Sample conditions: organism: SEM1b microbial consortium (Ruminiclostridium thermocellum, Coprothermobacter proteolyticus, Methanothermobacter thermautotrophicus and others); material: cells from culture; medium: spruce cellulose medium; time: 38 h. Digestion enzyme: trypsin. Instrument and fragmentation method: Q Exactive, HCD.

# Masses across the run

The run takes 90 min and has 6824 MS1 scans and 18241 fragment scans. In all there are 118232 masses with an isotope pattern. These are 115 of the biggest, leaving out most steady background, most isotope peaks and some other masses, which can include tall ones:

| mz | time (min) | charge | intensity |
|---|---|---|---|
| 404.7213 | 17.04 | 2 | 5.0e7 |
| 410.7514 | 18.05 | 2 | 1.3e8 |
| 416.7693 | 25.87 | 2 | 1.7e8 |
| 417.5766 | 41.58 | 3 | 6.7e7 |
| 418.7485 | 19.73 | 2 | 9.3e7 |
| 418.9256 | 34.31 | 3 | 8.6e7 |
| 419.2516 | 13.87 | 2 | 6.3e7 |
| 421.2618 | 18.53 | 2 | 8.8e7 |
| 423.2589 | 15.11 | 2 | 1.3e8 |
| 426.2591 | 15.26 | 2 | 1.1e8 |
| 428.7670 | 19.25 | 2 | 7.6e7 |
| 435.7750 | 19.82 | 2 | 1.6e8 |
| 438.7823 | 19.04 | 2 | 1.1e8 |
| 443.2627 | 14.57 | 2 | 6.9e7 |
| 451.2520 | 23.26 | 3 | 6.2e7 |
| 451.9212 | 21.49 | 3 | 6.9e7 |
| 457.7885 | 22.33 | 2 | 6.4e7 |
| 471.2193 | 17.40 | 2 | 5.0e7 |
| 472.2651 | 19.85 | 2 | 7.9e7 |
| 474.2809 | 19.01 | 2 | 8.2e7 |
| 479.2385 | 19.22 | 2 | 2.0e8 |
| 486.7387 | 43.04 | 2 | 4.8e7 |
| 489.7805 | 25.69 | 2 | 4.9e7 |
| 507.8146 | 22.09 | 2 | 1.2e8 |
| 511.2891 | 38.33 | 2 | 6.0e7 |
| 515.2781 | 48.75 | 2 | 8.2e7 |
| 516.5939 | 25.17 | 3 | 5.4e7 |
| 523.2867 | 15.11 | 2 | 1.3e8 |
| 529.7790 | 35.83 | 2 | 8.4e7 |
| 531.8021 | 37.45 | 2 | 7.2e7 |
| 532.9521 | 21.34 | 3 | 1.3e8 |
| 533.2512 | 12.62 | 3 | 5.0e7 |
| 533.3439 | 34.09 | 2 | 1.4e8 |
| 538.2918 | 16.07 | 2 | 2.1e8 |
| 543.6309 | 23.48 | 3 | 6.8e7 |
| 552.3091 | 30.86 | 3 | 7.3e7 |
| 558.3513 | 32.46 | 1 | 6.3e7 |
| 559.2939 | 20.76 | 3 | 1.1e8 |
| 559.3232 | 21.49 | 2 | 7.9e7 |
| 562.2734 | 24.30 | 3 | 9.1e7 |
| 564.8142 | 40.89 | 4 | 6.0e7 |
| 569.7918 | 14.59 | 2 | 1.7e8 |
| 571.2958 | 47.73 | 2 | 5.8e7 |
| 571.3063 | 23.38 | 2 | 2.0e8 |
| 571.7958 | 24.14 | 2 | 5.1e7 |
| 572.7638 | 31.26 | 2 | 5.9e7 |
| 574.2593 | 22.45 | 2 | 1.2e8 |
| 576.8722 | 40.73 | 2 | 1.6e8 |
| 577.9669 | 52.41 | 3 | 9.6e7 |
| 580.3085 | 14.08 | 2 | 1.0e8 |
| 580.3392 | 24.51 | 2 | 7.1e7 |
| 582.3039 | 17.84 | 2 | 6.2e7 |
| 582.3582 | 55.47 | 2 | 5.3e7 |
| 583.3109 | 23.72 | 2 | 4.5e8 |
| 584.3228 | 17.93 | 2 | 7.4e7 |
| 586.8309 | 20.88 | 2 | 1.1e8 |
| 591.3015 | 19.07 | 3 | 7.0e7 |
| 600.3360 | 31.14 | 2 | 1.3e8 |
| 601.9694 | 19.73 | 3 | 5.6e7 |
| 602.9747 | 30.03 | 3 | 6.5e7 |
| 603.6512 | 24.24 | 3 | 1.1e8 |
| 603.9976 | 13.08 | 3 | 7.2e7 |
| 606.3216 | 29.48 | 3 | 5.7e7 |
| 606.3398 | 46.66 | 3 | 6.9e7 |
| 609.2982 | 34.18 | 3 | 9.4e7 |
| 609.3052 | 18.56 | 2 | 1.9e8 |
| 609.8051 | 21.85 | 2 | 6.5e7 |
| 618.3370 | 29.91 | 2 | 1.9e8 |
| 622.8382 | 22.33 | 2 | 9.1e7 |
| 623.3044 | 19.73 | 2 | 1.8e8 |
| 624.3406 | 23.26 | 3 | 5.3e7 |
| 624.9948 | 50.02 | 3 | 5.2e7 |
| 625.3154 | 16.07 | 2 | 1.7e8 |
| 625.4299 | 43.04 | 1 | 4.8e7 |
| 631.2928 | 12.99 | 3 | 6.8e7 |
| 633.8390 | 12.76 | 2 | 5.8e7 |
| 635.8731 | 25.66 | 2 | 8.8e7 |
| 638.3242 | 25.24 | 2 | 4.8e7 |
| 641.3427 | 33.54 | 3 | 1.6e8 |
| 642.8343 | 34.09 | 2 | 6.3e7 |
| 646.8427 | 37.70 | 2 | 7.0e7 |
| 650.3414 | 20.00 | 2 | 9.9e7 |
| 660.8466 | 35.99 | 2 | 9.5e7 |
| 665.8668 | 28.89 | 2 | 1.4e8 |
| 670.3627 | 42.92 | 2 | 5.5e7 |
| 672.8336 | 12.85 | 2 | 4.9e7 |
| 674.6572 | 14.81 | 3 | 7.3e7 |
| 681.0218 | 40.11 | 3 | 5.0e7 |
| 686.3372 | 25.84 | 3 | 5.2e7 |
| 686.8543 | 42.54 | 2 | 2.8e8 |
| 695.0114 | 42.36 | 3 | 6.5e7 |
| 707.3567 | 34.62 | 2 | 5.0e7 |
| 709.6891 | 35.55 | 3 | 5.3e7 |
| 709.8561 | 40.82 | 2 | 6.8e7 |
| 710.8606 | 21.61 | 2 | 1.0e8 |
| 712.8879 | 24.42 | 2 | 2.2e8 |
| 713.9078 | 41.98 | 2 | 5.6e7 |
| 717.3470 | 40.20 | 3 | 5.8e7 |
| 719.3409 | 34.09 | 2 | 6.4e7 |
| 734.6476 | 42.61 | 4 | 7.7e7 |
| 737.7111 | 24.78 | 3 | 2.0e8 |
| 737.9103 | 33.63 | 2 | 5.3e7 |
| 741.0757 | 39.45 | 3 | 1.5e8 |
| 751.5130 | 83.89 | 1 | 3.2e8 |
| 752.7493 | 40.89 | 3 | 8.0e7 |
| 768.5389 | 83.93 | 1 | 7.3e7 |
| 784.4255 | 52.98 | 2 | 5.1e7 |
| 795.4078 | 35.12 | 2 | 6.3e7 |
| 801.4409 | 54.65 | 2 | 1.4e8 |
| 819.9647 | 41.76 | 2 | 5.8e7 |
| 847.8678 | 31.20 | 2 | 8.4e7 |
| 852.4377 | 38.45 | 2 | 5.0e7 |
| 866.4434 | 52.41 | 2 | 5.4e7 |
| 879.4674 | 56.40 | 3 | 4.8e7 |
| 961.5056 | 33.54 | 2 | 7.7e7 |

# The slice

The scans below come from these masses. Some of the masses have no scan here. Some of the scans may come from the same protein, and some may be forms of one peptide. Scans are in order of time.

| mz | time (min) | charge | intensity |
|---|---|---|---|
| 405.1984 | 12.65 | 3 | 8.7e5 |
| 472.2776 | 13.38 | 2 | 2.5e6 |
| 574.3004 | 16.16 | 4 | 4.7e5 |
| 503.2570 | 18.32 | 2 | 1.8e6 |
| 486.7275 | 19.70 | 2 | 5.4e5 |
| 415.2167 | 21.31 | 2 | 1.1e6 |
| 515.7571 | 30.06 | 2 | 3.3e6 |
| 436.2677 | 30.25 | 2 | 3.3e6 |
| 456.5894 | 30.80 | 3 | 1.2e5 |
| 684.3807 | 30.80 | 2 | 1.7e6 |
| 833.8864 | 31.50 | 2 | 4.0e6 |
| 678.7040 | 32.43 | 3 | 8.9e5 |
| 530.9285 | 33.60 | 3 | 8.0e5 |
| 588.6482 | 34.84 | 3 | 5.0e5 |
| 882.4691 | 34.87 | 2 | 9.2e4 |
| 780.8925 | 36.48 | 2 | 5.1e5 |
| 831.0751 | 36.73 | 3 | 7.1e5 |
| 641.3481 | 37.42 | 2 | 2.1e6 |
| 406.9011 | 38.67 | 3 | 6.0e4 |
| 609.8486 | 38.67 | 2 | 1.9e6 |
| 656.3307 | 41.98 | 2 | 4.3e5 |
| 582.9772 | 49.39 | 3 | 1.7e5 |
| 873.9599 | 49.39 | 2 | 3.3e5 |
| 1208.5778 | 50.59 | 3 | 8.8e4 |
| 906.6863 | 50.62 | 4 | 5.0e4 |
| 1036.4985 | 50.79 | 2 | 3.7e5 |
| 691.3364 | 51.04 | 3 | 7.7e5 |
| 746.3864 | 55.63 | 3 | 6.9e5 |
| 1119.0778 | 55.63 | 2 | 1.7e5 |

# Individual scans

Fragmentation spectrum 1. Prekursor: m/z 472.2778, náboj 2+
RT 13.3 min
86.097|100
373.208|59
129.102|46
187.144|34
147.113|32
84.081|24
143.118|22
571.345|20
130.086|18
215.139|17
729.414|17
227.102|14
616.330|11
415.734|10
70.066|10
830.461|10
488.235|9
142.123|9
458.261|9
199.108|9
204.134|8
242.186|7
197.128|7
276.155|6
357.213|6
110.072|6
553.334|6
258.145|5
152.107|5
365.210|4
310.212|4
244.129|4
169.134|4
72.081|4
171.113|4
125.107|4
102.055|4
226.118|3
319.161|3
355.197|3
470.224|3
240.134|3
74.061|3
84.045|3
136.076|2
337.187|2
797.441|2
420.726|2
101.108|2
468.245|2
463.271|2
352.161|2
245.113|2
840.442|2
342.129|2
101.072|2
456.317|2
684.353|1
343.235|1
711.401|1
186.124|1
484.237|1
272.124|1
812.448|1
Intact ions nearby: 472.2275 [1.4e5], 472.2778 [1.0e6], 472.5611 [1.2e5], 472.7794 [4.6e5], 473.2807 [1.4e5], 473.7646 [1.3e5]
Candidate sequences: {"LTLKDPEK": "near certain, 99%"}
Source protein: Methyltransferase MtaA/CmuA family (Cthe_2785, A3DJ55, Acetivibrio thermocellus)
Assigned peaks:
  86.097 immonium L/I
  373.208 y(3)
  129.102 y(1)-H2O
  187.144 a(2)
  147.113 y(1)
  84.081 immonium K-NH3
  571.345 b(5)
  130.086 y(1)-NH3
  215.139 b(2)
  729.414 y(6)
  227.102 internal-PE
  616.330 y(5)
  415.734 y(7)++
  70.066 immonium P
  830.461 y(7)
  488.235 y(4)
  458.261 internal-TLKD
  199.108 internal-PE-CO
  242.186 internal-LK
  197.128 b(2)-H2O
  276.155 y(2)
  357.213 internal-LKD
  553.334 b(5)-H2O
  258.145 y(2)-H2O
  365.210 y(6)++
  310.212 b(3)-H2O
  244.129 internal-KD
  102.055 immonium E
  355.197 y(3)-H2O
  470.224 y(4)-H2O
  74.061 immonium T
  84.045 immonium E-H2O
  797.441 b(7)
  101.108 immonium K
  463.271 prec-H2O++
  342.129 internal-DPE
  456.317 b(4)
  343.235 internal-TLK
  711.401 y(6)-H2O
  812.448 y(7)-H2O

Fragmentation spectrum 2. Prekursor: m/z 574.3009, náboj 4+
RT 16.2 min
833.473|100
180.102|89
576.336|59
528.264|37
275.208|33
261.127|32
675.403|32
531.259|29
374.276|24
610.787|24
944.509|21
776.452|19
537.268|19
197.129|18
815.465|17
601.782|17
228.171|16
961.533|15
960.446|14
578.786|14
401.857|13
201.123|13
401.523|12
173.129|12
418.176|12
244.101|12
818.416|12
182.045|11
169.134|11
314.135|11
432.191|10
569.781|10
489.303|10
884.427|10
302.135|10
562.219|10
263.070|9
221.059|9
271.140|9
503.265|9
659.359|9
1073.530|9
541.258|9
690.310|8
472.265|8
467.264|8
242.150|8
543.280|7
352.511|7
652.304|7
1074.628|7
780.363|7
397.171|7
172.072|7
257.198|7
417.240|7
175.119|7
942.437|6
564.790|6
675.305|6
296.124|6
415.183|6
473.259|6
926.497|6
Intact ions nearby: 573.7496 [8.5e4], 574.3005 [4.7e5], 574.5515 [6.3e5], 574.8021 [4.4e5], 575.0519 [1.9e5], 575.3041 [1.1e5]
Candidate sequences: {"LM[Oxidation]GNVKPSETM[Oxidation]LQGTVSDVKK": "near certain, 99%"}
Source protein: Methyltransferase MtaA/CmuA family (Cthe_2785, A3DJ55, Acetivibrio thermocellus)
Assigned peaks:
  833.473 y(8)
  576.336 y(5)
  528.264 b(10)-H2O++
  275.208 y(2)
  261.127 b(2)
  675.403 y(6)
  531.259 b(5)
  374.276 y(3)
  610.787 b(11)++
  944.509 y(9)-NH3
  776.452 y(7)
  537.268 b(10)++
  197.129 b(2)-CH4SO
  815.465 y(8)-H2O
  601.782 b(11)-H2O++
  228.171 internal-VK
  961.533 y(9)
  201.123 internal-TV
  173.129 internal-TV-CO
  418.176 internal-M[Oxidation]GNV
  818.416 y(15)++
  314.135 internal-PSE
  432.191 b(4)
  489.303 y(4)
  302.135 internal-VSD
  562.219 internal-PSETM[Oxidation]
  271.140 internal-GNV
  503.265 a(5)
  659.359 b(6)
  1073.530 b(10)
  472.265 y(9)-H2O++
  467.264 b(5)-CH4SO
  242.150 internal-LQ
  172.072 internal-GN
  257.198 y(2)-H2O
  417.240 y(8)++
  675.305 internal-PSETM[Oxidation]L
  296.124 internal-PSE-H2O
  415.183 internal-PSET

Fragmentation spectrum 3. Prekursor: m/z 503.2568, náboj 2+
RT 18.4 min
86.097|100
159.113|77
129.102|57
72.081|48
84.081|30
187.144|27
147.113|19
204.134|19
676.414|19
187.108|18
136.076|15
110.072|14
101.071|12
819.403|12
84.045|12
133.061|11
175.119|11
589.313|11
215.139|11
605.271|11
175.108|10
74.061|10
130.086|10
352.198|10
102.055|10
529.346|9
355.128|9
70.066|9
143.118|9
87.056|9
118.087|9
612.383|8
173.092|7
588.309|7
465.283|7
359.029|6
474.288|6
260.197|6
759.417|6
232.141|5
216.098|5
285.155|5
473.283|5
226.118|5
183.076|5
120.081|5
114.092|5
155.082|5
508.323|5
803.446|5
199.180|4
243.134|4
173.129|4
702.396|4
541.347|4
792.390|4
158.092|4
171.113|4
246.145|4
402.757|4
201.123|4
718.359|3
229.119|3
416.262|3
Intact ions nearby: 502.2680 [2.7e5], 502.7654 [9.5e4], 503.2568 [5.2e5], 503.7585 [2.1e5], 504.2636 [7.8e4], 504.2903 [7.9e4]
Candidate sequences: {"SVTLHIC[Trioxidation]GK": "very likely, 90%"}
Source protein: Methyltransferase MtaA/CmuA family (Cthe_2785, A3DJ55, Acetivibrio thermocellus)
Assigned peaks:
  86.097 immonium L/I
  159.113 a(2)
  129.102 y(1)-H2O
  72.081 immonium V
  84.081 immonium K-NH3
  187.144 internal-TL-CO
  147.113 y(1)
  204.134 y(2)
  187.108 b(2)
  110.072 immonium H
  819.403 y(7)
  215.139 internal-TL
  605.271 y(5)
  74.061 immonium T
  130.086 y(1)-NH3
  352.198 internal-TLH
  355.128 y(3)
  465.283 internal-TLHI
  173.129 internal-VT-CO
  201.123 internal-VT
  718.359 y(6)

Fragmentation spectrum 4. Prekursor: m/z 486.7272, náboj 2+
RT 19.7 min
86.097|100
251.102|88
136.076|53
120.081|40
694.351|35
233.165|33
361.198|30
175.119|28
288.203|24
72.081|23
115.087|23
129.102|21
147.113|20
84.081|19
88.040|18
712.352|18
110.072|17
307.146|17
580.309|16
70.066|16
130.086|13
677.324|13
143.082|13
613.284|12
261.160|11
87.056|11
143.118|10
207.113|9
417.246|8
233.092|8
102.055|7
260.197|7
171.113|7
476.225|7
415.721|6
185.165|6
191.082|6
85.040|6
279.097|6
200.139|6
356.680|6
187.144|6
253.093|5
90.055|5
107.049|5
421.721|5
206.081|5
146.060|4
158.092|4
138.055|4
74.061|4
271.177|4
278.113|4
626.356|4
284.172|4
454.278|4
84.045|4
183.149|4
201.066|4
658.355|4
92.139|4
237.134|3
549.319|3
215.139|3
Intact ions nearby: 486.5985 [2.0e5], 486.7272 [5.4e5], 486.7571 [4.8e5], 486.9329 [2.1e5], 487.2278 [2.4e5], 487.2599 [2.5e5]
Candidate sequences: {"DYNYELR": "near certain, 98%"}
Source protein: 4-aminobutyrate aminotransferase (COPRO5265_1072, B5Y9D6, Coprothermobacter proteolyticus)
Assigned peaks:
  86.097 immonium L/I
  251.102 a(2)
  136.076 immonium Y
  694.351 y(5)
  175.119 y(1)
  288.203 y(2)
  88.040 a(1)
  580.309 y(4)
  677.324 y(5)-NH3
  87.056 immonium N
  417.246 y(3)
  102.055 immonium E
  279.097 b(2)
  158.092 y(1)-NH3
  271.177 y(2)-NH3
  278.113 internal-YN
  84.045 immonium E-H2O

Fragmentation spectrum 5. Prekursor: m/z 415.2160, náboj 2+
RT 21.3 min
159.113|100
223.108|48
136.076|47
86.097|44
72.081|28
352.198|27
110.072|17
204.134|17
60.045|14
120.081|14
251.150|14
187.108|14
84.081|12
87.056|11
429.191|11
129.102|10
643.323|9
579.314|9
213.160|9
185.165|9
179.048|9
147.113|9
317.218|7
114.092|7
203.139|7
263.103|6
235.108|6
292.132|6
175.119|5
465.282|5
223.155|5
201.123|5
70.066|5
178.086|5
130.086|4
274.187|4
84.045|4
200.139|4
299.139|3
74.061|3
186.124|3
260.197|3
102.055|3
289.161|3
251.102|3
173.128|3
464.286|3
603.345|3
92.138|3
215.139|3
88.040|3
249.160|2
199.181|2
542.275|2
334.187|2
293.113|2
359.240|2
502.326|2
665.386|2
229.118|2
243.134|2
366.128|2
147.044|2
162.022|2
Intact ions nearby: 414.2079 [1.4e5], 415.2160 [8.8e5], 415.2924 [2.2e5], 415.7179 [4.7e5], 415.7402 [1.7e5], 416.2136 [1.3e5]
Compared with scan 3, the neutral mass is about 176.08 Da lighter. Shared peaks include that scan's b(2). Shifted by that mass: that scan's y(3) to 179.048 (y(1) here), y(5) to 429.191 (y(3) here), y(6) to 542.275 (y(4) here), y(7) to 643.323 (y(5) here).
Candidate sequences: {"SVTLHIC[Carbamidomethyl]": "likely, 75%"}
Source protein: Methyltransferase MtaA/CmuA family (Cthe_2785, A3DJ55, Acetivibrio thermocellus), if the peptide is right
Assigned peaks:
  159.113 a(2)
  86.097 immonium L/I
  72.081 immonium V
  352.198 internal-TLH
  110.072 immonium H
  60.045 a(1)
  251.150 internal-LH
  187.108 b(2)
  429.191 y(3)
  643.323 y(5)
  179.048 y(1)
  292.132 y(2)
  465.282 internal-TLHI
  223.155 internal-LH-CO
  201.123 internal-VT
  74.061 immonium T
  173.128 internal-VT-CO
  215.139 internal-TL
  542.275 y(4)
  334.187 internal-TLH-H2O

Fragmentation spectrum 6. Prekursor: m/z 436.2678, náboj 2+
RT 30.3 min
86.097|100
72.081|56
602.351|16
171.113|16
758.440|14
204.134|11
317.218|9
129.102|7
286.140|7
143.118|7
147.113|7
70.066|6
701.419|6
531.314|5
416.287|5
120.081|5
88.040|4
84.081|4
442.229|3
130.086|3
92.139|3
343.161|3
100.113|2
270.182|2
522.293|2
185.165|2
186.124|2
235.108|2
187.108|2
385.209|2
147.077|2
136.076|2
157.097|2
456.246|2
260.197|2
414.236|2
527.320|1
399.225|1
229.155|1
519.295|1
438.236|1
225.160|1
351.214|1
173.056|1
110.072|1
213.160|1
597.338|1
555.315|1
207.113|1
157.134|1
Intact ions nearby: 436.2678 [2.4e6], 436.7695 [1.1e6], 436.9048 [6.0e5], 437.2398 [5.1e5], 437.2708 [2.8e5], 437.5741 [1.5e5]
Candidate sequences: unknown

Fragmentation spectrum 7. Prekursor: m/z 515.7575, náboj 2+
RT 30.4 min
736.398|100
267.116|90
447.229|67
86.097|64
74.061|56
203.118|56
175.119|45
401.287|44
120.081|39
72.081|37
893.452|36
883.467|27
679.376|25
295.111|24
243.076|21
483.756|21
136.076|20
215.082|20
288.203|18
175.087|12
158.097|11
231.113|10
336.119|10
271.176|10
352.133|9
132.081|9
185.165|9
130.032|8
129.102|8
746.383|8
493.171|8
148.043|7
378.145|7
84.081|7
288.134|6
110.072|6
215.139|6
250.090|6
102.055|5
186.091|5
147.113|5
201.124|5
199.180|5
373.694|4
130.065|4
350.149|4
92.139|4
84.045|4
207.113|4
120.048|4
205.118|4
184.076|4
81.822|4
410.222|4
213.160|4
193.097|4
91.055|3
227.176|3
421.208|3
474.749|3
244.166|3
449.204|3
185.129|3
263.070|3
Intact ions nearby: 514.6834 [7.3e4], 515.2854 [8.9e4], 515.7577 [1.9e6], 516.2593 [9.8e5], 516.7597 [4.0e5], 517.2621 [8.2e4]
Candidate sequences: {"M[Oxidation]FGYDIIR": "near certain, 99%"}
Source protein: Methyltransferase MtaA/CmuA family (Cthe_2785, A3DJ55, Acetivibrio thermocellus)
Assigned peaks:
  736.398 y(6)
  267.116 a(2)
  86.097 immonium L/I
  175.119 y(1)
  401.287 y(3)
  120.081 immonium F
  883.467 y(7)
  679.376 y(5)
  295.111 b(2)
  483.756 prec-CH4SO++
  136.076 immonium Y
  288.203 y(2)
  231.113 b(2)-CH4SO
  336.119 internal-GYD
  271.176 y(2)-NH3
  352.133 b(3)
  288.134 b(3)-CH4SO
  199.180 internal-II-CO
  120.048 a(1)
  227.176 internal-II
  449.204 internal-GYDI

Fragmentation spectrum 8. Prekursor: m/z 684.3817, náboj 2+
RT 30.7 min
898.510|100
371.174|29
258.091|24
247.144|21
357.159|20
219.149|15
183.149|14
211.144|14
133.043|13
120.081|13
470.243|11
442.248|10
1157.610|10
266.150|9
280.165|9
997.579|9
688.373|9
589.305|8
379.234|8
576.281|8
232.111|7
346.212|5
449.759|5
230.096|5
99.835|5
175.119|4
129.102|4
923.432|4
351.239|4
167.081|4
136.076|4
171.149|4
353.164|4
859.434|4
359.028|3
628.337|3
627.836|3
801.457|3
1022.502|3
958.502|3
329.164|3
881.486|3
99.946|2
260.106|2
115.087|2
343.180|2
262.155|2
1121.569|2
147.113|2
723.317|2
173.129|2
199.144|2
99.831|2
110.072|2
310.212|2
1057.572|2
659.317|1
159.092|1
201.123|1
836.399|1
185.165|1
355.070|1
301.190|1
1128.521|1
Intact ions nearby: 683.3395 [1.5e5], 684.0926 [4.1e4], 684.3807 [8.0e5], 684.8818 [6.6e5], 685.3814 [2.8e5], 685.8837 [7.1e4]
Candidate sequences: {"LPC[Carbamidomethyl]VPIVGNTAAR": "near certain, 99%"}
Source protein: Methyltransferase MtaA/CmuA family (Cthe_2785, A3DJ55, Acetivibrio thermocellus)
Assigned peaks:
  898.510 y(9)
  371.174 b(3)
  258.091 internal-PC[Carbamidomethyl]
  357.159 internal-PC[Carbamidomethyl]V
  183.149 a(2)
  211.144 b(2)
  133.043 immonium C(cam)
  470.243 b(4)
  442.248 a(4)
  1157.610 y(11)
  997.579 y(10)
  688.373 y(7)
  589.305 y(6)
  232.111 internal-C[Carbamidomethyl]V-CO
  449.759 y(9)++
  230.096 internal-PC[Carbamidomethyl]-CO
  175.119 y(1)
  353.164 b(3)-H2O
  628.337 y(12)++ isotope
  627.836 y(12)++
  801.457 y(8)
  881.486 y(9)-NH3
  260.106 internal-C[Carbamidomethyl]V
  343.180 a(3)
  310.212 internal-VPI

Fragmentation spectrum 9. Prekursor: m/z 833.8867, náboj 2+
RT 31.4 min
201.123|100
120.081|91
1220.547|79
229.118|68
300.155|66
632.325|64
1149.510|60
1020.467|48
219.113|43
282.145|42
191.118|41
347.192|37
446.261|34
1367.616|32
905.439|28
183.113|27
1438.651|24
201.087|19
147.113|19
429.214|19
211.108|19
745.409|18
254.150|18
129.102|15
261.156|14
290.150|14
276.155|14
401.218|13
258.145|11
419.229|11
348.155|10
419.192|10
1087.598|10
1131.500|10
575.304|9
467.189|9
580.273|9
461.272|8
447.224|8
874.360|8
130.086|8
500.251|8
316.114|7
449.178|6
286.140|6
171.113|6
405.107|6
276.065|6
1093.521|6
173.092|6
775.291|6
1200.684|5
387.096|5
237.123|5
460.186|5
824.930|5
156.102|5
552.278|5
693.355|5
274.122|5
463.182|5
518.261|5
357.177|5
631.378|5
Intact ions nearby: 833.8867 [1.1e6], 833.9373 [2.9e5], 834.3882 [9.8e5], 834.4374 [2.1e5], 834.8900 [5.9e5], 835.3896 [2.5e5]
Candidate sequences: none found

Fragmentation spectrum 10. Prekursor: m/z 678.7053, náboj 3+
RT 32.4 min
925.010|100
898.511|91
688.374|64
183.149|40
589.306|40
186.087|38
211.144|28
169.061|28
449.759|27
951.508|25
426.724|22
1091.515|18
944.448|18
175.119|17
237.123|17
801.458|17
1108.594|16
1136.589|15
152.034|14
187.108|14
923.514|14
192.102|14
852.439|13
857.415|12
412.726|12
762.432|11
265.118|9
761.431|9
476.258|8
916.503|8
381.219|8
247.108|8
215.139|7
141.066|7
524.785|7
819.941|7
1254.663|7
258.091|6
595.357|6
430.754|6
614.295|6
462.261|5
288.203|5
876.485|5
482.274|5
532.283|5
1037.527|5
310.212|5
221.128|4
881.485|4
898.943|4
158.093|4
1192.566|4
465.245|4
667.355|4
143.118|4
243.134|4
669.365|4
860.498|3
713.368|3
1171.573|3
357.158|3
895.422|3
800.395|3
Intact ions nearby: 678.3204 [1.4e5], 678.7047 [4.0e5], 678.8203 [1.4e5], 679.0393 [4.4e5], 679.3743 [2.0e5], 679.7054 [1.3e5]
Against scan 8, this peptide measures about 666.35 Da heavier. The peaks in common include that scan's y(1), y(6), y(7), y(8), y(9) and y(9)++. Moved by the same mass: that scan's b(3) to 1037.527 (b(9) here), b(4) to 1136.589 (b(10) here).
Candidate sequences: {"GQPIDRLPC[Carbamidomethyl]VPIVGNTAAR": "near certain, 99%"}
Source protein: Methyltransferase MtaA/CmuA family (Cthe_2785, A3DJ55, Acetivibrio thermocellus)
Assigned peaks:
  925.010 y(17)++
  898.511 y(9)
  688.374 y(7)
  183.149 internal-PI-CO
  589.306 y(6)
  186.087 b(2)
  211.144 internal-PI
  169.061 b(2)-NH3
  449.759 y(9)++
  175.119 y(1)
  801.458 y(8)
  1108.594 a(10)
  1136.589 b(10)
  762.432 y(14)++
  916.503 y(17)-NH3++
  819.941 y(15)++
  1254.663 y(12)
  258.091 internal-PC[Carbamidomethyl]
  595.357 internal-PIDRL
  876.485 y(16)++
  482.274 internal-PIDR
  532.283 y(5)
  1037.527 b(9)
  310.212 internal-VPI
  881.485 y(9)-NH3
  158.093 a(2)
  667.355 b(6)
  357.158 internal-PC[Carbamidomethyl]V

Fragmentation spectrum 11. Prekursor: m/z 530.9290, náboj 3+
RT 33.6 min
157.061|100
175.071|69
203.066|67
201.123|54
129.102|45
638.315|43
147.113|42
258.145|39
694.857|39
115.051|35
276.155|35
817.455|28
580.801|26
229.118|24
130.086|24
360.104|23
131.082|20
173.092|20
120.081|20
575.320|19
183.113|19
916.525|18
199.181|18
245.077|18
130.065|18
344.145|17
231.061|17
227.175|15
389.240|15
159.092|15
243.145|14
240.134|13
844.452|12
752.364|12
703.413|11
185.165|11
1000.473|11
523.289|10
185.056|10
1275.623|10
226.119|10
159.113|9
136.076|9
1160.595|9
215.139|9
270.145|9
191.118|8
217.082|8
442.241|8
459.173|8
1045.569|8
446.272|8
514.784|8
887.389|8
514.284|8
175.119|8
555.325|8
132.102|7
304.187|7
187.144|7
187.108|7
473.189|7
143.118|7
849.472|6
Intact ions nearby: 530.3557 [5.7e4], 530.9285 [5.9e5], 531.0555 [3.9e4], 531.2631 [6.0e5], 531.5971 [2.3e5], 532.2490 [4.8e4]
Candidate sequences: {"SDLDDEVNKWIEK": "near certain, 99%"}
Source protein: 5,10-methenyltetrahydromethanopterin hydrogenase (HA285_01090, A0A7J4MUD6, Methanothermobacter thermautotrophicus)
Assigned peaks:
  175.071 a(2)
  203.066 b(2)
  201.123 internal-DL-CO
  129.102 y(1)-H2O
  638.315 y(10)++
  147.113 y(1)
  258.145 y(2)-H2O
  694.857 y(11)++
  276.155 y(2)
  817.455 y(6)
  580.801 y(9)++
  229.118 internal-DL
  130.086 y(1)-NH3
  360.104 internal-DDE
  575.320 y(4)
  916.525 y(7)
  245.077 internal-DE
  344.145 internal-DLD
  231.061 internal-DD
  389.240 y(3)
  159.092 immonium W
  243.145 internal-NK
  752.364 y(12)++
  703.413 y(5)
  523.289 y(8)++
  185.056 b(2)-H2O
  1275.623 y(10)
  1160.595 y(9)
  217.082 internal-DE-CO
  459.173 internal-DLDD
  1045.569 y(8)
  514.784 y(8)-H2O++ isotope
  514.284 y(8)-H2O++
  473.189 internal-LDDE

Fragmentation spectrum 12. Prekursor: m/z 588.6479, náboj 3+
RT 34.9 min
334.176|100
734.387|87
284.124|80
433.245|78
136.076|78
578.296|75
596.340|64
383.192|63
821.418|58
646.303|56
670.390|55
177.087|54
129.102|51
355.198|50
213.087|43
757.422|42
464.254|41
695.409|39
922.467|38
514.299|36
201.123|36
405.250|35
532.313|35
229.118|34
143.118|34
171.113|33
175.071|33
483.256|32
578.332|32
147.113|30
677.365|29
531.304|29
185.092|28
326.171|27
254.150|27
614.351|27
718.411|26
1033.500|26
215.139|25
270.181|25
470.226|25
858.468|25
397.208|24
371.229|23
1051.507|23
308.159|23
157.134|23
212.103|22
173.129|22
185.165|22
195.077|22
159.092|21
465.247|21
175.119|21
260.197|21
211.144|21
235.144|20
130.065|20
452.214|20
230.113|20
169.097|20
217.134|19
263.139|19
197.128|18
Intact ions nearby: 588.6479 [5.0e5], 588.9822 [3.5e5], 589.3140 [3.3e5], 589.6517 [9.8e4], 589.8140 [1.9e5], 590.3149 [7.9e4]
Candidate sequences: {"QTIASLVETSGVNGM[Oxidation]LK": "near certain, 99%"}
Source protein: 5,10-methenyltetrahydromethanopterin hydrogenase (HA285_01090, A0A7J4MUD6, Methanothermobacter thermautotrophicus)
Assigned peaks:
  734.387 y(7)
  578.296 y(5)
  596.340 b(6)-H2O
  821.418 y(8)
  670.390 y(7)-CH4SO
  129.102 y(1)-H2O
  213.087 b(2)-NH3
  757.422 y(8)-CH4SO
  464.254 y(4)
  695.409 b(7)-H2O
  922.467 y(9)
  514.299 y(5)-CH4SO
  483.256 b(5)-H2O
  147.113 y(1)
  677.365 y(6)
  326.171 b(3)-NH3
  614.351 b(6)
  1033.500 y(10)-H2O
  858.468 y(9)-CH4SO
  397.208 b(4)-NH3
  371.229 internal-ASLV
  1051.507 y(10)
  212.103 b(2)-H2O
  260.197 y(2)
  230.113 b(2)

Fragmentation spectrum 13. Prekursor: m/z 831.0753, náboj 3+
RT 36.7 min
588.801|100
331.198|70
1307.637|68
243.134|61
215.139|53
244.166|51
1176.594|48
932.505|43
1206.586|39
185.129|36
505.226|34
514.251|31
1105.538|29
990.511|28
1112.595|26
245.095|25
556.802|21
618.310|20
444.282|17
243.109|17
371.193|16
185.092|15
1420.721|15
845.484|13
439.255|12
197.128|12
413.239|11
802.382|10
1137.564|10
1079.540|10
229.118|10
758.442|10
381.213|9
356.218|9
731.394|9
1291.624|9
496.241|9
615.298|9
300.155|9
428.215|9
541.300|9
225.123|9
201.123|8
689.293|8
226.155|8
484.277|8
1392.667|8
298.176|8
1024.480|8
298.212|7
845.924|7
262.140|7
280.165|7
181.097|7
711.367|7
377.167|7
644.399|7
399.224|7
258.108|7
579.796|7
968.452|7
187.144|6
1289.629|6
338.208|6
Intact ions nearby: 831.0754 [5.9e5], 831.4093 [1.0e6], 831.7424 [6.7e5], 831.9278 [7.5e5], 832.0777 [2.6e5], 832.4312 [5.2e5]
Candidate sequences: {"AIIDAGC[Carbamidomethyl]TPSLTDPM[Oxidation]SSNTVISPK": "near certain, 99%"}
Source protein: Methyltransferase MtaA/CmuA family (Cthe_2785, A3DJ55, Acetivibrio thermocellus)
Assigned peaks:
  588.801 y(11)++
  331.198 y(3)
  244.166 y(2)
  1176.594 y(11)
  932.505 y(9)
  185.129 b(2)
  514.251 internal-PSLTD
  1112.595 y(11)-CH4SO
  556.802 y(11)-CH4SO++
  444.282 y(4)
  413.239 b(4)
  802.382 b(8)
  1079.540 y(10)
  758.442 y(7)
  1291.624 y(12)
  300.155 internal-IDA
  541.300 b(6)
  226.155 y(2)-H2O
  484.277 b(5)
  1392.667 y(13)
  298.176 internal-PSL
  298.212 b(3)
  280.165 internal-PSL-H2O
  644.399 y(6)
  399.224 internal-TPSL
  579.796 y(11)-H2O++
  968.452 b(10)-H2O

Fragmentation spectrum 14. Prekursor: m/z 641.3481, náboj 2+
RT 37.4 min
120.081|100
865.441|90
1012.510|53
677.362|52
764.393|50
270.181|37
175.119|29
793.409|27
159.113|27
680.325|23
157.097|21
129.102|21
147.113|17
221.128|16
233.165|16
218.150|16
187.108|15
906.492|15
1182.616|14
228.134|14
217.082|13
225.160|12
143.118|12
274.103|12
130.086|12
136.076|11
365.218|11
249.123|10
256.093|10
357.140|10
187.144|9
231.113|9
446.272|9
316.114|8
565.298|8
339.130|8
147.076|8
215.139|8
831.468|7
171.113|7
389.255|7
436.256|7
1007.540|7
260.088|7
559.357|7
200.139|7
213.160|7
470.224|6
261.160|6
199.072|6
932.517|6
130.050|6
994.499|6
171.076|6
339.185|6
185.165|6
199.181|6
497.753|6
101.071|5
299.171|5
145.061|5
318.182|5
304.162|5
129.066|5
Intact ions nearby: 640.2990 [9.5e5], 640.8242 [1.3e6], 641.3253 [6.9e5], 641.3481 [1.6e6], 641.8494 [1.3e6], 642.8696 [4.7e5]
Candidate sequences: {"VGLFTSPYLER": "near certain, 99%"}
Source protein: Dihydrofolate synthase/folylpolyglutamate synthase (SAMN05660923_02245, A0A1H3BCX9, Tepidimicrobium xylanilyticum)
Assigned peaks:
  120.081 immonium F
  865.441 b(8)
  1012.510 y(8)
  677.362 y(5)
  764.393 y(6)
  270.181 b(3)
  175.119 y(1)
  157.097 b(2)
  129.102 a(2)
  221.128 internal-FT-CO
  233.165 internal-LF-CO
  1182.616 y(10)
  143.118 internal-GL-CO
  136.076 immonium Y
  249.123 internal-FT
  231.113 internal-FT-H2O
  171.113 internal-GL
  261.160 internal-LF
  994.499 y(8)-H2O
  339.185 y(5)++
  497.753 y(8)-H2O++
  318.182 internal-GLF
  304.162 y(2)

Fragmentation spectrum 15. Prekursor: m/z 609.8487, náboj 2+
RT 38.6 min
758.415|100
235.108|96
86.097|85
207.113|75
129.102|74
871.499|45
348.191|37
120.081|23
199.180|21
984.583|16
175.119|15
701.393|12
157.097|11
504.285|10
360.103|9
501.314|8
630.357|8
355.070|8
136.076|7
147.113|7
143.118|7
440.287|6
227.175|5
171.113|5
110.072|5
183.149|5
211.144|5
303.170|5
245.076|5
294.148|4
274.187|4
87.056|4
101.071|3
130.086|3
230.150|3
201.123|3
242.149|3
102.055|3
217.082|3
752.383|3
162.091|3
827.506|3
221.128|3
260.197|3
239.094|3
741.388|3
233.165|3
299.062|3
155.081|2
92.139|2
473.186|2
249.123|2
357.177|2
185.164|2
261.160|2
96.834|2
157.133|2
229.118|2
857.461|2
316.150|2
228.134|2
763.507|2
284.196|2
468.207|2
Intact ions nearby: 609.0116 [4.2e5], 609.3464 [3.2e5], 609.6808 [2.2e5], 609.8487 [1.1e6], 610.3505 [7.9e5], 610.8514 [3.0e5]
Candidate sequences: {"SFLIGAENLVR": "near certain, 99%"}
Source protein: Methyltransferase MtaA/CmuA family (Cthe_2785, A3DJ55, Acetivibrio thermocellus)
Assigned peaks:
  758.415 y(7)
  235.108 b(2)
  86.097 immonium L/I
  207.113 a(2)
  871.499 y(8)
  348.191 b(3)
  120.081 immonium F
  199.180 internal-LI-CO
  984.583 y(9)
  175.119 y(1)
  701.393 y(6)
  501.314 y(4)
  630.357 y(5)
  143.118 internal-IG-CO
  227.175 internal-LI
  171.113 internal-IG
  274.187 y(2)
  87.056 immonium N
  242.149 internal-IGA
  102.055 immonium E
  741.388 y(7)-NH3
  233.165 internal-FL-CO
  357.177 internal-ENL
  261.160 internal-FL
  228.134 internal-NL
  284.196 internal-LIG

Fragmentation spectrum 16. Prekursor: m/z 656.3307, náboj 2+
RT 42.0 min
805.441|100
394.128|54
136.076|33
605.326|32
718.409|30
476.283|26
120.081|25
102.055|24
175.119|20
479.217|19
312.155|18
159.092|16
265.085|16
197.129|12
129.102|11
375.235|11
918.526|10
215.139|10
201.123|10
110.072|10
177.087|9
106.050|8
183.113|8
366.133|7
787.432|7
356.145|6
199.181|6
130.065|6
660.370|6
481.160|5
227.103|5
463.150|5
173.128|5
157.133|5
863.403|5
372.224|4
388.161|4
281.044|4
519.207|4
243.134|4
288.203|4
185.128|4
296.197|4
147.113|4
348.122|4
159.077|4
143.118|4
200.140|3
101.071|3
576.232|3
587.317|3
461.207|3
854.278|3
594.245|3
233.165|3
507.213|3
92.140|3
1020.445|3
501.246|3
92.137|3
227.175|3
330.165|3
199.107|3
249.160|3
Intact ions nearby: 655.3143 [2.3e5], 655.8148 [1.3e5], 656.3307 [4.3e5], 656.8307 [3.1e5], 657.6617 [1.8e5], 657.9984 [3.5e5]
Candidate sequences: {"LC[Trioxidation]EISLETSLR": "very likely, 90%"}
Source protein: Methyltransferase MtaA/CmuA family (Cthe_2785, A3DJ55, Acetivibrio thermocellus)
Assigned peaks:
  805.441 y(7)
  394.128 b(3)
  605.326 y(5)
  718.409 y(6)
  476.283 y(4)
  102.055 immonium E
  175.119 y(1)
  479.217 a(4)
  312.155 internal-EIS-H2O
  265.085 b(2)
  375.235 y(3)
  918.526 y(8)
  215.139 internal-EI-CO
  201.123 internal-IS
  183.113 internal-IS-H2O
  366.133 a(3)
  787.432 y(7)-H2O
  481.160 internal-C[Trioxidation]EIS
  173.128 internal-IS-CO
  281.044 internal-C[Trioxidation]E
  243.134 internal-EI
  288.203 y(2)
  576.232 b(5)-H2O
  587.317 y(5)-H2O
  594.245 b(5)
  507.213 b(4)
  330.165 internal-EIS

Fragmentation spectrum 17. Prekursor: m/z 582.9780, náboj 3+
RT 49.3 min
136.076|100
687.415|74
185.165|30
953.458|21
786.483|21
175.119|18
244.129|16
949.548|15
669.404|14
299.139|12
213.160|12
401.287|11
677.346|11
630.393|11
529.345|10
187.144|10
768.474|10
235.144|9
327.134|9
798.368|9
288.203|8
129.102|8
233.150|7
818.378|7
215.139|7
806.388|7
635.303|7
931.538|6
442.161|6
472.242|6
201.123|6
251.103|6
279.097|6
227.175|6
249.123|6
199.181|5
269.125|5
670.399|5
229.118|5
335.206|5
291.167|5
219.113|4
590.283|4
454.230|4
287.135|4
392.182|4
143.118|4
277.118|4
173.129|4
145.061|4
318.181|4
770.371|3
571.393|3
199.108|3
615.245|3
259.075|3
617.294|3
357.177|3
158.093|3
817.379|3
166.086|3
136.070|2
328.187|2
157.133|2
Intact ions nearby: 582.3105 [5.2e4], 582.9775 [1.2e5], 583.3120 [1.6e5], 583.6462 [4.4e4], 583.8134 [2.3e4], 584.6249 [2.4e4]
Candidate sequences: {"SGVLDYYYVGTQIIR": "near certain, 99%"}
Source protein: 5,10-methenyltetrahydromethanopterin hydrogenase (HA285_01090, A0A7J4MUD6, Methanothermobacter thermautotrophicus)
Assigned peaks:
  136.076 immonium Y
  687.415 y(6)
  185.165 internal-VL-CO
  786.483 y(7)
  175.119 y(1)
  244.129 b(3)
  949.548 y(8)
  669.404 y(6)-H2O
  299.139 internal-YY-CO
  213.160 internal-VL
  401.287 y(3)
  630.393 y(5)
  529.345 y(4)
  768.474 y(7)-H2O
  327.134 internal-YY
  798.368 b(7)
  288.203 y(2)
  635.303 b(6)
  931.538 y(8)-H2O
  442.161 internal-DYY
  472.242 b(5)
  201.123 internal-LD-CO
  251.103 internal-DY-CO
  279.097 internal-DY
  227.175 internal-II
  199.181 internal-II-CO
  269.125 internal-GTQ-H2O
  229.118 internal-LD
  335.206 y(6)-H2O++
  454.230 b(5)-H2O
  287.135 internal-GTQ
  392.182 internal-LDY
  145.061 b(2)
  770.371 a(7)
  617.294 b(6)-H2O
  158.093 y(1)-NH3
  328.187 internal-VLD

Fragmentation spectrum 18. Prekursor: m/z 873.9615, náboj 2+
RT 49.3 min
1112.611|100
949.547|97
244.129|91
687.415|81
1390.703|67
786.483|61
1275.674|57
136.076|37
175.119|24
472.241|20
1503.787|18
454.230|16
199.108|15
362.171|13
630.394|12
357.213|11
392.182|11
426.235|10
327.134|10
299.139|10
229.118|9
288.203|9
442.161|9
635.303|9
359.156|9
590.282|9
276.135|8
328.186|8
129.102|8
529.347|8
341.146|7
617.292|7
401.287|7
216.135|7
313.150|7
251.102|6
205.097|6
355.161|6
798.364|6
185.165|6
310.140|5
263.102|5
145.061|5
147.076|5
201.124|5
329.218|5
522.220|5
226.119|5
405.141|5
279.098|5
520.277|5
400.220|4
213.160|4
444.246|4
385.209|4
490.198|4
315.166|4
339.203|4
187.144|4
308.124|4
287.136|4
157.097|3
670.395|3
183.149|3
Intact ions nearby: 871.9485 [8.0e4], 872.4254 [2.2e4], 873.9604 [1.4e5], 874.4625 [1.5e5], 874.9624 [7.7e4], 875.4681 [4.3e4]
The same neutral mass as scan 17, at another charge and at about the same time. Shared peaks include scan 17's y(1), y(2), y(3), y(4), y(5), y(6), y(7) and y(8).
Candidate sequences: {"SGVLDYYYVGTQIIR": "near certain, 99%"}
Source protein: 5,10-methenyltetrahydromethanopterin hydrogenase (HA285_01090, A0A7J4MUD6, Methanothermobacter thermautotrophicus)
Assigned peaks:
  1112.611 y(9)
  949.547 y(8)
  244.129 b(3)
  687.415 y(6)
  1390.703 y(11)
  786.483 y(7)
  1275.674 y(10)
  136.076 immonium Y
  175.119 y(1)
  472.241 b(5)
  1503.787 y(12)
  454.230 b(5)-H2O
  630.394 y(5)
  357.213 b(4)
  392.182 internal-LDY
  327.134 internal-YY
  299.139 internal-YY-CO
  229.118 internal-LD
  288.203 y(2)
  442.161 internal-DYY
  635.303 b(6)
  328.186 internal-VLD
  129.102 internal-GV-CO
  529.347 y(4)
  617.292 b(6)-H2O
  401.287 y(3)
  216.135 a(3)
  251.102 internal-DY-CO
  798.364 b(7)
  185.165 internal-VL-CO
  145.061 b(2)
  201.124 internal-LD-CO
  329.218 a(4)
  226.119 b(3)-H2O
  279.098 internal-DY
  400.220 internal-GTQI
  213.160 internal-VL
  444.246 a(5)
  385.209 internal-GVLD
  490.198 internal-YYY
  339.203 b(4)-H2O
  287.136 internal-GTQ
  157.097 internal-GV
  670.395 y(6)-NH3

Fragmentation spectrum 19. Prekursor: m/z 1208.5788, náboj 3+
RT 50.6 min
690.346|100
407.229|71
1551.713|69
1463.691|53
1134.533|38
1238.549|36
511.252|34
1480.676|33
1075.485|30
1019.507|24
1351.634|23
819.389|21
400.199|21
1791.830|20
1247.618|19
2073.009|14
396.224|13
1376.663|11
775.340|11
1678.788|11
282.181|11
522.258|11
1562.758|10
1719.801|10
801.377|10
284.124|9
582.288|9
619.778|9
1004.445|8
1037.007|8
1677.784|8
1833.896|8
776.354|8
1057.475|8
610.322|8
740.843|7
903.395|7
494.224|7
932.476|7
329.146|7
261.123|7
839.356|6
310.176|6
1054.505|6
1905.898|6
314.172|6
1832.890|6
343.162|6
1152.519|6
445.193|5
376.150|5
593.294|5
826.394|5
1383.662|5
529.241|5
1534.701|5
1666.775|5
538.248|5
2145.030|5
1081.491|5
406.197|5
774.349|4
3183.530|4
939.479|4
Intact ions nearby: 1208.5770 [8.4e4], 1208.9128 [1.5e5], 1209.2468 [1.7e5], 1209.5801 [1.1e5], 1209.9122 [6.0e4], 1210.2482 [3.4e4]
Candidate sequences: {"VHYPYDQTAYLEAPAINDVSEIDSLEPADPYK": "near certain, 99%"}
Source protein: Methyltransferase MtaA/CmuA family (Cthe_2785, A3DJ55, Acetivibrio thermocellus)
Assigned peaks:
  690.346 y(6)
  407.229 y(3)
  1551.713 b(13)
  1463.691 y(13)
  1134.533 y(10)
  1238.549 b(10)
  511.252 internal-PAIND
  1480.676 b(12)
  1075.485 b(9)
  1019.507 y(9)
  1351.634 b(11)
  819.389 y(7)
  400.199 b(3)
  1791.830 y(16)
  1247.618 y(11)
  2073.009 y(19)
  396.224 internal-PAIN
  1376.663 y(12)
  775.340 b(6)
  1678.788 y(15) isotope
  282.181 internal-PAI
  522.258 y(4)
  1562.758 y(14)
  1719.801 b(15)
  801.377 y(7)-H2O
  284.124 internal-PAD
  619.778 b(10)++
  1004.445 b(8)
  1037.007 y(19)++
  1677.784 y(15)
  1833.896 b(16) isotope
  776.354 b(13)++
  1057.475 b(9)-H2O
  610.322 internal-PAINDV
  740.843 b(12)++
  903.395 b(7)
  932.476 y(8)
  329.146 internal-NDV
  261.123 internal-YP
  310.176 y(2)
  314.172 internal-LEA
  1832.890 b(16)
  343.162 internal-IND
  445.193 internal-SEID
  376.150 internal-PYD
  593.294 y(5)
  529.241 b(9)-H2O++
  538.248 b(9)++
  406.197 internal-YLE

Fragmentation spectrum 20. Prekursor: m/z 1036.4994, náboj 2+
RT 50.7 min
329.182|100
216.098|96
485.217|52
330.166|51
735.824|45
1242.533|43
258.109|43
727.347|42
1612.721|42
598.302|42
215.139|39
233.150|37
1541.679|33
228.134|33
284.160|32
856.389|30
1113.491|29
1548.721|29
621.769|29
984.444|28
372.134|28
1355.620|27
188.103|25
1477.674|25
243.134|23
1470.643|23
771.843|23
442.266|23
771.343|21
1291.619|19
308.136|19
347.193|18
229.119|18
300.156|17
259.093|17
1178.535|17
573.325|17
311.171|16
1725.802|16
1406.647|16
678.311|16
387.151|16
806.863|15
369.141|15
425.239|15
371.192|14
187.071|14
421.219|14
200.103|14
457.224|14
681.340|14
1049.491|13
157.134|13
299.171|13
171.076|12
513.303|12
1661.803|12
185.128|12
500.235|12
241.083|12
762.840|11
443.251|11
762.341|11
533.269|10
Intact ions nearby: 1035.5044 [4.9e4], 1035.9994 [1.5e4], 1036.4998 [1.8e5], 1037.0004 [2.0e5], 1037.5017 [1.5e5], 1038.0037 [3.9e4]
Candidate sequences: {"SM[Oxidation]HLLEEQEELDAALNTL": "likely, 70%", "SM[Oxidation]HLLEEQEELDAAINTL": "long shot, 25%"}
Source protein: 5,10-methenyltetrahydromethanopterin hydrogenase (HA285_01090, A0A7J4MUD6, Methanothermobacter thermautotrophicus)
Assigned peaks, taking the likeliest candidate:
  329.182 y(3)-H2O
  216.098 internal-NT
  485.217 b(4)
  330.166 y(3)-NH3
  735.824 b(12)++
  1242.533 b(10)
  258.109 internal-EQ
  727.347 b(6)
  1612.721 b(14)
  598.302 b(5)
  215.139 y(2)-H2O
  233.150 y(2)
  1541.679 b(13)
  228.134 internal-LN
  856.389 b(7)
  1113.491 b(9)
  1548.721 b(14)-CH4SO
  621.769 b(10)++
  984.444 b(8)
  372.134 b(3)
  1355.620 b(11)
  188.103 internal-NT-CO
  1477.674 b(13)-CH4SO
  243.134 internal-LE
  1470.643 b(12)
  771.843 b(13)++ isotope
  442.266 y(4)-H2O
  771.343 b(13)++
  1291.619 b(11)-CH4SO
  308.136 b(3)-CH4SO
  347.193 y(3)
  229.119 internal-LD
  300.156 internal-LDA
  259.093 internal-EE
  1178.535 b(10)-CH4SO
  1725.802 b(15)
  1406.647 b(12)-CH4SO
  678.311 b(11)++
  387.151 internal-EEQ
  806.863 b(14)++
  369.141 internal-EEQ-H2O
  371.192 internal-LDAA
  187.071 internal-DA
  421.219 b(4)-CH4SO
  457.224 a(4)
  1049.491 b(9)-CH4SO
  157.134 internal-AL-CO
  299.171 internal-ALN
  171.076 b(2)-CH4SO
  513.303 y(5)-H2O
  1661.803 b(15)-CH4SO
  185.128 internal-AL
  500.235 internal-LEEQ
  241.083 internal-EE-H2O
  762.840 b(13)-H2O++ isotope
  443.251 y(4)-NH3
  762.341 b(13)-H2O++

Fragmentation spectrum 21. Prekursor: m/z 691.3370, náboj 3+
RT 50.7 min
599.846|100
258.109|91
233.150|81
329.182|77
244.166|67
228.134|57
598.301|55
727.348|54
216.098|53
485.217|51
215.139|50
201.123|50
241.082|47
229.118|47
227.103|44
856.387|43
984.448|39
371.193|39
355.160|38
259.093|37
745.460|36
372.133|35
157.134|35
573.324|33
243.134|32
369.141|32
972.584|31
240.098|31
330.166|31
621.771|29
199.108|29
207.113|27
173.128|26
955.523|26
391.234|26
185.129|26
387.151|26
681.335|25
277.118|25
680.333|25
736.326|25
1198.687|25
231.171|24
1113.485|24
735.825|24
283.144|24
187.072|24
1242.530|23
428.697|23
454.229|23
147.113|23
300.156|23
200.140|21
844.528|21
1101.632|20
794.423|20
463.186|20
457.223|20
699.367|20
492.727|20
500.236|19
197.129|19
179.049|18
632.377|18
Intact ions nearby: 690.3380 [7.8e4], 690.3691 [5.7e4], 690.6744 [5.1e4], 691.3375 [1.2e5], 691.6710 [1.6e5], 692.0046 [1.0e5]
Candidate sequences: {"SM[Oxidation]HLLEEQEELDAALNTL": "likely, 70%", "SM[Oxidation]HLLEEQEELDAAINTL": "long shot, 25%"}
Source protein: 5,10-methenyltetrahydromethanopterin hydrogenase (HA285_01090, A0A7J4MUD6, Methanothermobacter thermautotrophicus)
Assigned peaks, taking the likeliest candidate:
  258.109 internal-DAA
  233.150 y(2)
  329.182 y(3)-H2O
  598.301 b(5)
  727.348 b(6)
  485.217 b(4)
  215.139 y(2)-H2O
  856.387 b(7)
  984.448 b(8)
  371.193 internal-LDAA
  372.133 b(3)
  369.141 internal-EEQ-H2O
  330.166 y(3)-NH3
  621.771 b(10)++
  387.151 internal-EEQ
  736.326 b(12)++ isotope
  1113.485 b(9)
  735.825 b(12)++
  1242.530 b(10)
  428.697 b(7)++
  300.156 internal-LDA
  457.223 a(4)
  699.367 y(7)-H2O
  492.727 b(8)++
  500.236 internal-LEEQ

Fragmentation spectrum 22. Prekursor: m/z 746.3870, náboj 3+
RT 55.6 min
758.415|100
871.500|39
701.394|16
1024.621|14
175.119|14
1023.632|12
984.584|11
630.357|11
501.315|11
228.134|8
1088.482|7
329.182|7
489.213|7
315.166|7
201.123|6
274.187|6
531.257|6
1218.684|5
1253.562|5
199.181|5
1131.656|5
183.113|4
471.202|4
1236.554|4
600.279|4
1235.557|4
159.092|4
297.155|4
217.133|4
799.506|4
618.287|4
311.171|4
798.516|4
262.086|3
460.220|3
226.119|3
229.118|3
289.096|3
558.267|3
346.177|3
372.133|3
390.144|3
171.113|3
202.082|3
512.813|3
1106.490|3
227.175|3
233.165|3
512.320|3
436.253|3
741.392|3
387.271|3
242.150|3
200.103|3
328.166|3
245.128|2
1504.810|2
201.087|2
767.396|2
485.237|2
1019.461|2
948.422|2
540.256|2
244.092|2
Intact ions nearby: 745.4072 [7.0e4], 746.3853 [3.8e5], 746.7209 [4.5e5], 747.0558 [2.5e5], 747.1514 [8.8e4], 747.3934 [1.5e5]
Against scan 15, this peptide measures about 1018.46 Da heavier. Shared peaks include scan 15's y(1), y(2), y(4), y(5), y(6), y(7), y(8) and y(9). Shifted by that mass: that scan's b(2) to 1253.562 (b(12) here).
Candidate sequences: {"GAVTC[Carbamidomethyl]PFTNASFLIGAENLVR": "near certain, 99%"}
Source protein: Methyltransferase MtaA/CmuA family (Cthe_2785, A3DJ55, Acetivibrio thermocellus)
Assigned peaks:
  758.415 y(7)
  871.500 y(8)
  701.394 y(6)
  175.119 y(1)
  984.584 y(9)
  630.357 y(5)
  501.315 y(4)
  228.134 b(3)
  1088.482 b(11)-H2O
  329.182 b(4)
  489.213 b(5)
  201.123 internal-VT
  274.187 y(2)
  531.257 internal-PFTNA
  1218.684 y(11)
  1253.562 b(12)
  199.181 internal-LI-CO
  1131.656 y(10)
  183.113 internal-VT-H2O
  471.202 b(5)-H2O
  1236.554 b(12)-H2O isotope
  1235.557 b(12)-H2O
  217.133 internal-PF-CO
  618.287 internal-PFTNAS
  311.171 b(4)-H2O
  262.086 internal-TC[Carbamidomethyl]
  460.220 internal-PFTN
  346.177 internal-PFT
  171.113 internal-AV
  1106.490 b(11)
  227.175 internal-LI
  436.253 y(8)++
  741.392 y(7)-NH3
  387.271 y(3)
  242.150 internal-IGA
  328.166 internal-PFT-H2O
  245.128 internal-PF
  1504.810 y(14)
  201.087 internal-AE
  1019.461 b(10)
  948.422 b(9)
  244.092 internal-EN

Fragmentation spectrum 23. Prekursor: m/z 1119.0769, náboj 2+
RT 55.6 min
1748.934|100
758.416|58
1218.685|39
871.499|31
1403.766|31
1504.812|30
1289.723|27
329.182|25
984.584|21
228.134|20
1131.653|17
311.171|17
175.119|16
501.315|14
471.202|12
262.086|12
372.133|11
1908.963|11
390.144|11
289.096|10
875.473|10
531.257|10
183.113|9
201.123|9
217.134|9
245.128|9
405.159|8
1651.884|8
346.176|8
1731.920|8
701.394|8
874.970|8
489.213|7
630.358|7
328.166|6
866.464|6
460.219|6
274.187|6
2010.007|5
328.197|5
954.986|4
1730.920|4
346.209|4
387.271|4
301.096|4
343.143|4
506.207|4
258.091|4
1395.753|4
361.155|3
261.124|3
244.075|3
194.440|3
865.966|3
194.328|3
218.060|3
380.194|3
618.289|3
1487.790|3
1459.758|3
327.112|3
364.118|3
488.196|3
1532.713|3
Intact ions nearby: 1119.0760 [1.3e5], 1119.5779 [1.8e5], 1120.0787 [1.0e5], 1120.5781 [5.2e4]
The same neutral mass as scan 22, in a different charge state and at about the same time. Recurring here: scan 22's y(5), y(6), y(7), y(8), y(9), y(10), y(11) and y(14).
Candidate sequences: {"GAVTC[Carbamidomethyl]PFTNASFLIGAENLVR": "near certain, 99%"}
Source protein: Methyltransferase MtaA/CmuA family (Cthe_2785, A3DJ55, Acetivibrio thermocellus)
Assigned peaks:
  1748.934 y(16)
  758.416 y(7)
  1218.685 y(11)
  871.499 y(8)
  1403.766 y(13)
  1504.812 y(14)
  1289.723 y(12)
  329.182 b(4)
  984.584 y(9)
  228.134 b(3)
  1131.653 y(10)
  311.171 b(4)-H2O
  175.119 y(1)
  501.315 y(4)
  471.202 b(5)-H2O
  262.086 internal-TC[Carbamidomethyl]
  1908.963 y(17)
  875.473 y(16)++ isotope
  531.257 internal-PFTNA
  183.113 internal-VT-H2O
  201.123 internal-VT
  217.134 internal-PF-CO
  245.128 internal-PF
  405.159 internal-C[Carbamidomethyl]PF
  1651.884 y(15)
  346.176 internal-PFT
  1731.920 y(16)-NH3
  701.394 y(6)
  874.970 y(16)++
  489.213 b(5)
  630.358 y(5)
  328.166 internal-PFT-H2O
  866.464 y(16)-NH3++
  460.219 internal-PFTN
  274.187 y(2)
  2010.007 y(18)
  954.986 y(17)++
  1730.920 y(16)-H2O
  387.271 y(3)
  343.143 internal-VTC[Carbamidomethyl]-H2O
  506.207 internal-TC[Carbamidomethyl]PF
  258.091 internal-C[Carbamidomethyl]P
  361.155 internal-VTC[Carbamidomethyl]
  244.075 internal-TC[Carbamidomethyl]-H2O
  865.966 y(16)-H2O++
  618.289 internal-PFTNAS
  1487.790 y(14)-NH3

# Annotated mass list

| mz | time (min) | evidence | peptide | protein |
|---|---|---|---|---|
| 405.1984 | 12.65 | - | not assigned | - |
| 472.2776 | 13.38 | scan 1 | LTLKDPEK | Methyltransferase MtaA/CmuA family (A3DJ55) |
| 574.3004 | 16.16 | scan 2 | LM[Oxidation]GNVKPSETM[Oxidation]LQGTVSDVKK | Methyltransferase MtaA/CmuA family (A3DJ55) |
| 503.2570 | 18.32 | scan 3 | SVTLHIC[Trioxidation]GK | Methyltransferase MtaA/CmuA family (A3DJ55) |
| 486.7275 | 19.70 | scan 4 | DYNYELR | 4-aminobutyrate aminotransferase (B5Y9D6) |
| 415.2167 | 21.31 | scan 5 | SVTLHIC[Carbamidomethyl] (uncertain) | Methyltransferase MtaA/CmuA family (A3DJ55), if the peptide is right |
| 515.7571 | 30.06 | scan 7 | M[Oxidation]FGYDIIR | Methyltransferase MtaA/CmuA family (A3DJ55) |
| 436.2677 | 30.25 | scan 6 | not assigned | - |
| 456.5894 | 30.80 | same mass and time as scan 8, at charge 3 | LPC[Carbamidomethyl]VPIVGNTAAR | Methyltransferase MtaA/CmuA family (A3DJ55) |
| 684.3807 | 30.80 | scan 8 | LPC[Carbamidomethyl]VPIVGNTAAR | Methyltransferase MtaA/CmuA family (A3DJ55) |
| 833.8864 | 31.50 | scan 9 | not assigned | - |
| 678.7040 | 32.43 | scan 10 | GQPIDRLPC[Carbamidomethyl]VPIVGNTAAR | Methyltransferase MtaA/CmuA family (A3DJ55) |
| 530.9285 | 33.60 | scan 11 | SDLDDEVNKWIEK | 5,10-methenyltetrahydromethanopterin hydrogenase (A0A7J4MUD6) |
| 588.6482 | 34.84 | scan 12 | QTIASLVETSGVNGM[Oxidation]LK | 5,10-methenyltetrahydromethanopterin hydrogenase (A0A7J4MUD6) |
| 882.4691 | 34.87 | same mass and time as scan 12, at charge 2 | QTIASLVETSGVNGM[Oxidation]LK | 5,10-methenyltetrahydromethanopterin hydrogenase (A0A7J4MUD6) |
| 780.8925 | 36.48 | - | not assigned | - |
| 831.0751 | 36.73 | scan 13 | AIIDAGC[Carbamidomethyl]TPSLTDPM[Oxidation]SSNTVISPK | Methyltransferase MtaA/CmuA family (A3DJ55) |
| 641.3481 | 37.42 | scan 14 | VGLFTSPYLER | Dihydrofolate synthase/folylpolyglutamate synthase (A0A1H3BCX9) |
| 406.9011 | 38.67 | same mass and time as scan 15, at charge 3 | SFLIGAENLVR | Methyltransferase MtaA/CmuA family (A3DJ55) |
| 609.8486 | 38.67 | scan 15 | SFLIGAENLVR | Methyltransferase MtaA/CmuA family (A3DJ55) |
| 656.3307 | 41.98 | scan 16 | LC[Trioxidation]EISLETSLR | Methyltransferase MtaA/CmuA family (A3DJ55) |
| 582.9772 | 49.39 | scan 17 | SGVLDYYYVGTQIIR | 5,10-methenyltetrahydromethanopterin hydrogenase (A0A7J4MUD6) |
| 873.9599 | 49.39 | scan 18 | SGVLDYYYVGTQIIR | 5,10-methenyltetrahydromethanopterin hydrogenase (A0A7J4MUD6) |
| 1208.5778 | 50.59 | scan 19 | VHYPYDQTAYLEAPAINDVSEIDSLEPADPYK | Methyltransferase MtaA/CmuA family (A3DJ55) |
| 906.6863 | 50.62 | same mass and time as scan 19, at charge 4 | VHYPYDQTAYLEAPAINDVSEIDSLEPADPYK | Methyltransferase MtaA/CmuA family (A3DJ55) |
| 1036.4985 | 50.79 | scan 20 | SM[Oxidation]HLLEEQEELDAALNTL (I or L uncertain) | 5,10-methenyltetrahydromethanopterin hydrogenase (A0A7J4MUD6) |
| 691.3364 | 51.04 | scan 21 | SM[Oxidation]HLLEEQEELDAALNTL (I or L uncertain) | 5,10-methenyltetrahydromethanopterin hydrogenase (A0A7J4MUD6) |
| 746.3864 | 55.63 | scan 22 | GAVTC[Carbamidomethyl]PFTNASFLIGAENLVR | Methyltransferase MtaA/CmuA family (A3DJ55) |
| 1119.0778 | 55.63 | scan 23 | GAVTC[Carbamidomethyl]PFTNASFLIGAENLVR | Methyltransferase MtaA/CmuA family (A3DJ55) |

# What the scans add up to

- Scans 1, 2, 3, 7, 8, 10, 13, 15, 16, 19, 22 and 23: 11 peptides of Methyltransferase MtaA/CmuA family (Cthe_2785, A3DJ55, Acetivibrio thermocellus). These scans cover residues 18-36, 62-69, 85-116, 142-170, 174-184, 188-211, 234-242 and 279-299 of its 372 residues. Scan 5 may belong here too.
- Scans 11, 12, 17, 18, 20 and 21: 4 peptides of 5,10-methenyltetrahydromethanopterin hydrogenase (HA285_01090, A0A7J4MUD6, Methanothermobacter thermautotrophicus). These scans cover residues 213-227, 242-258 and 271-301 of its 341 residues.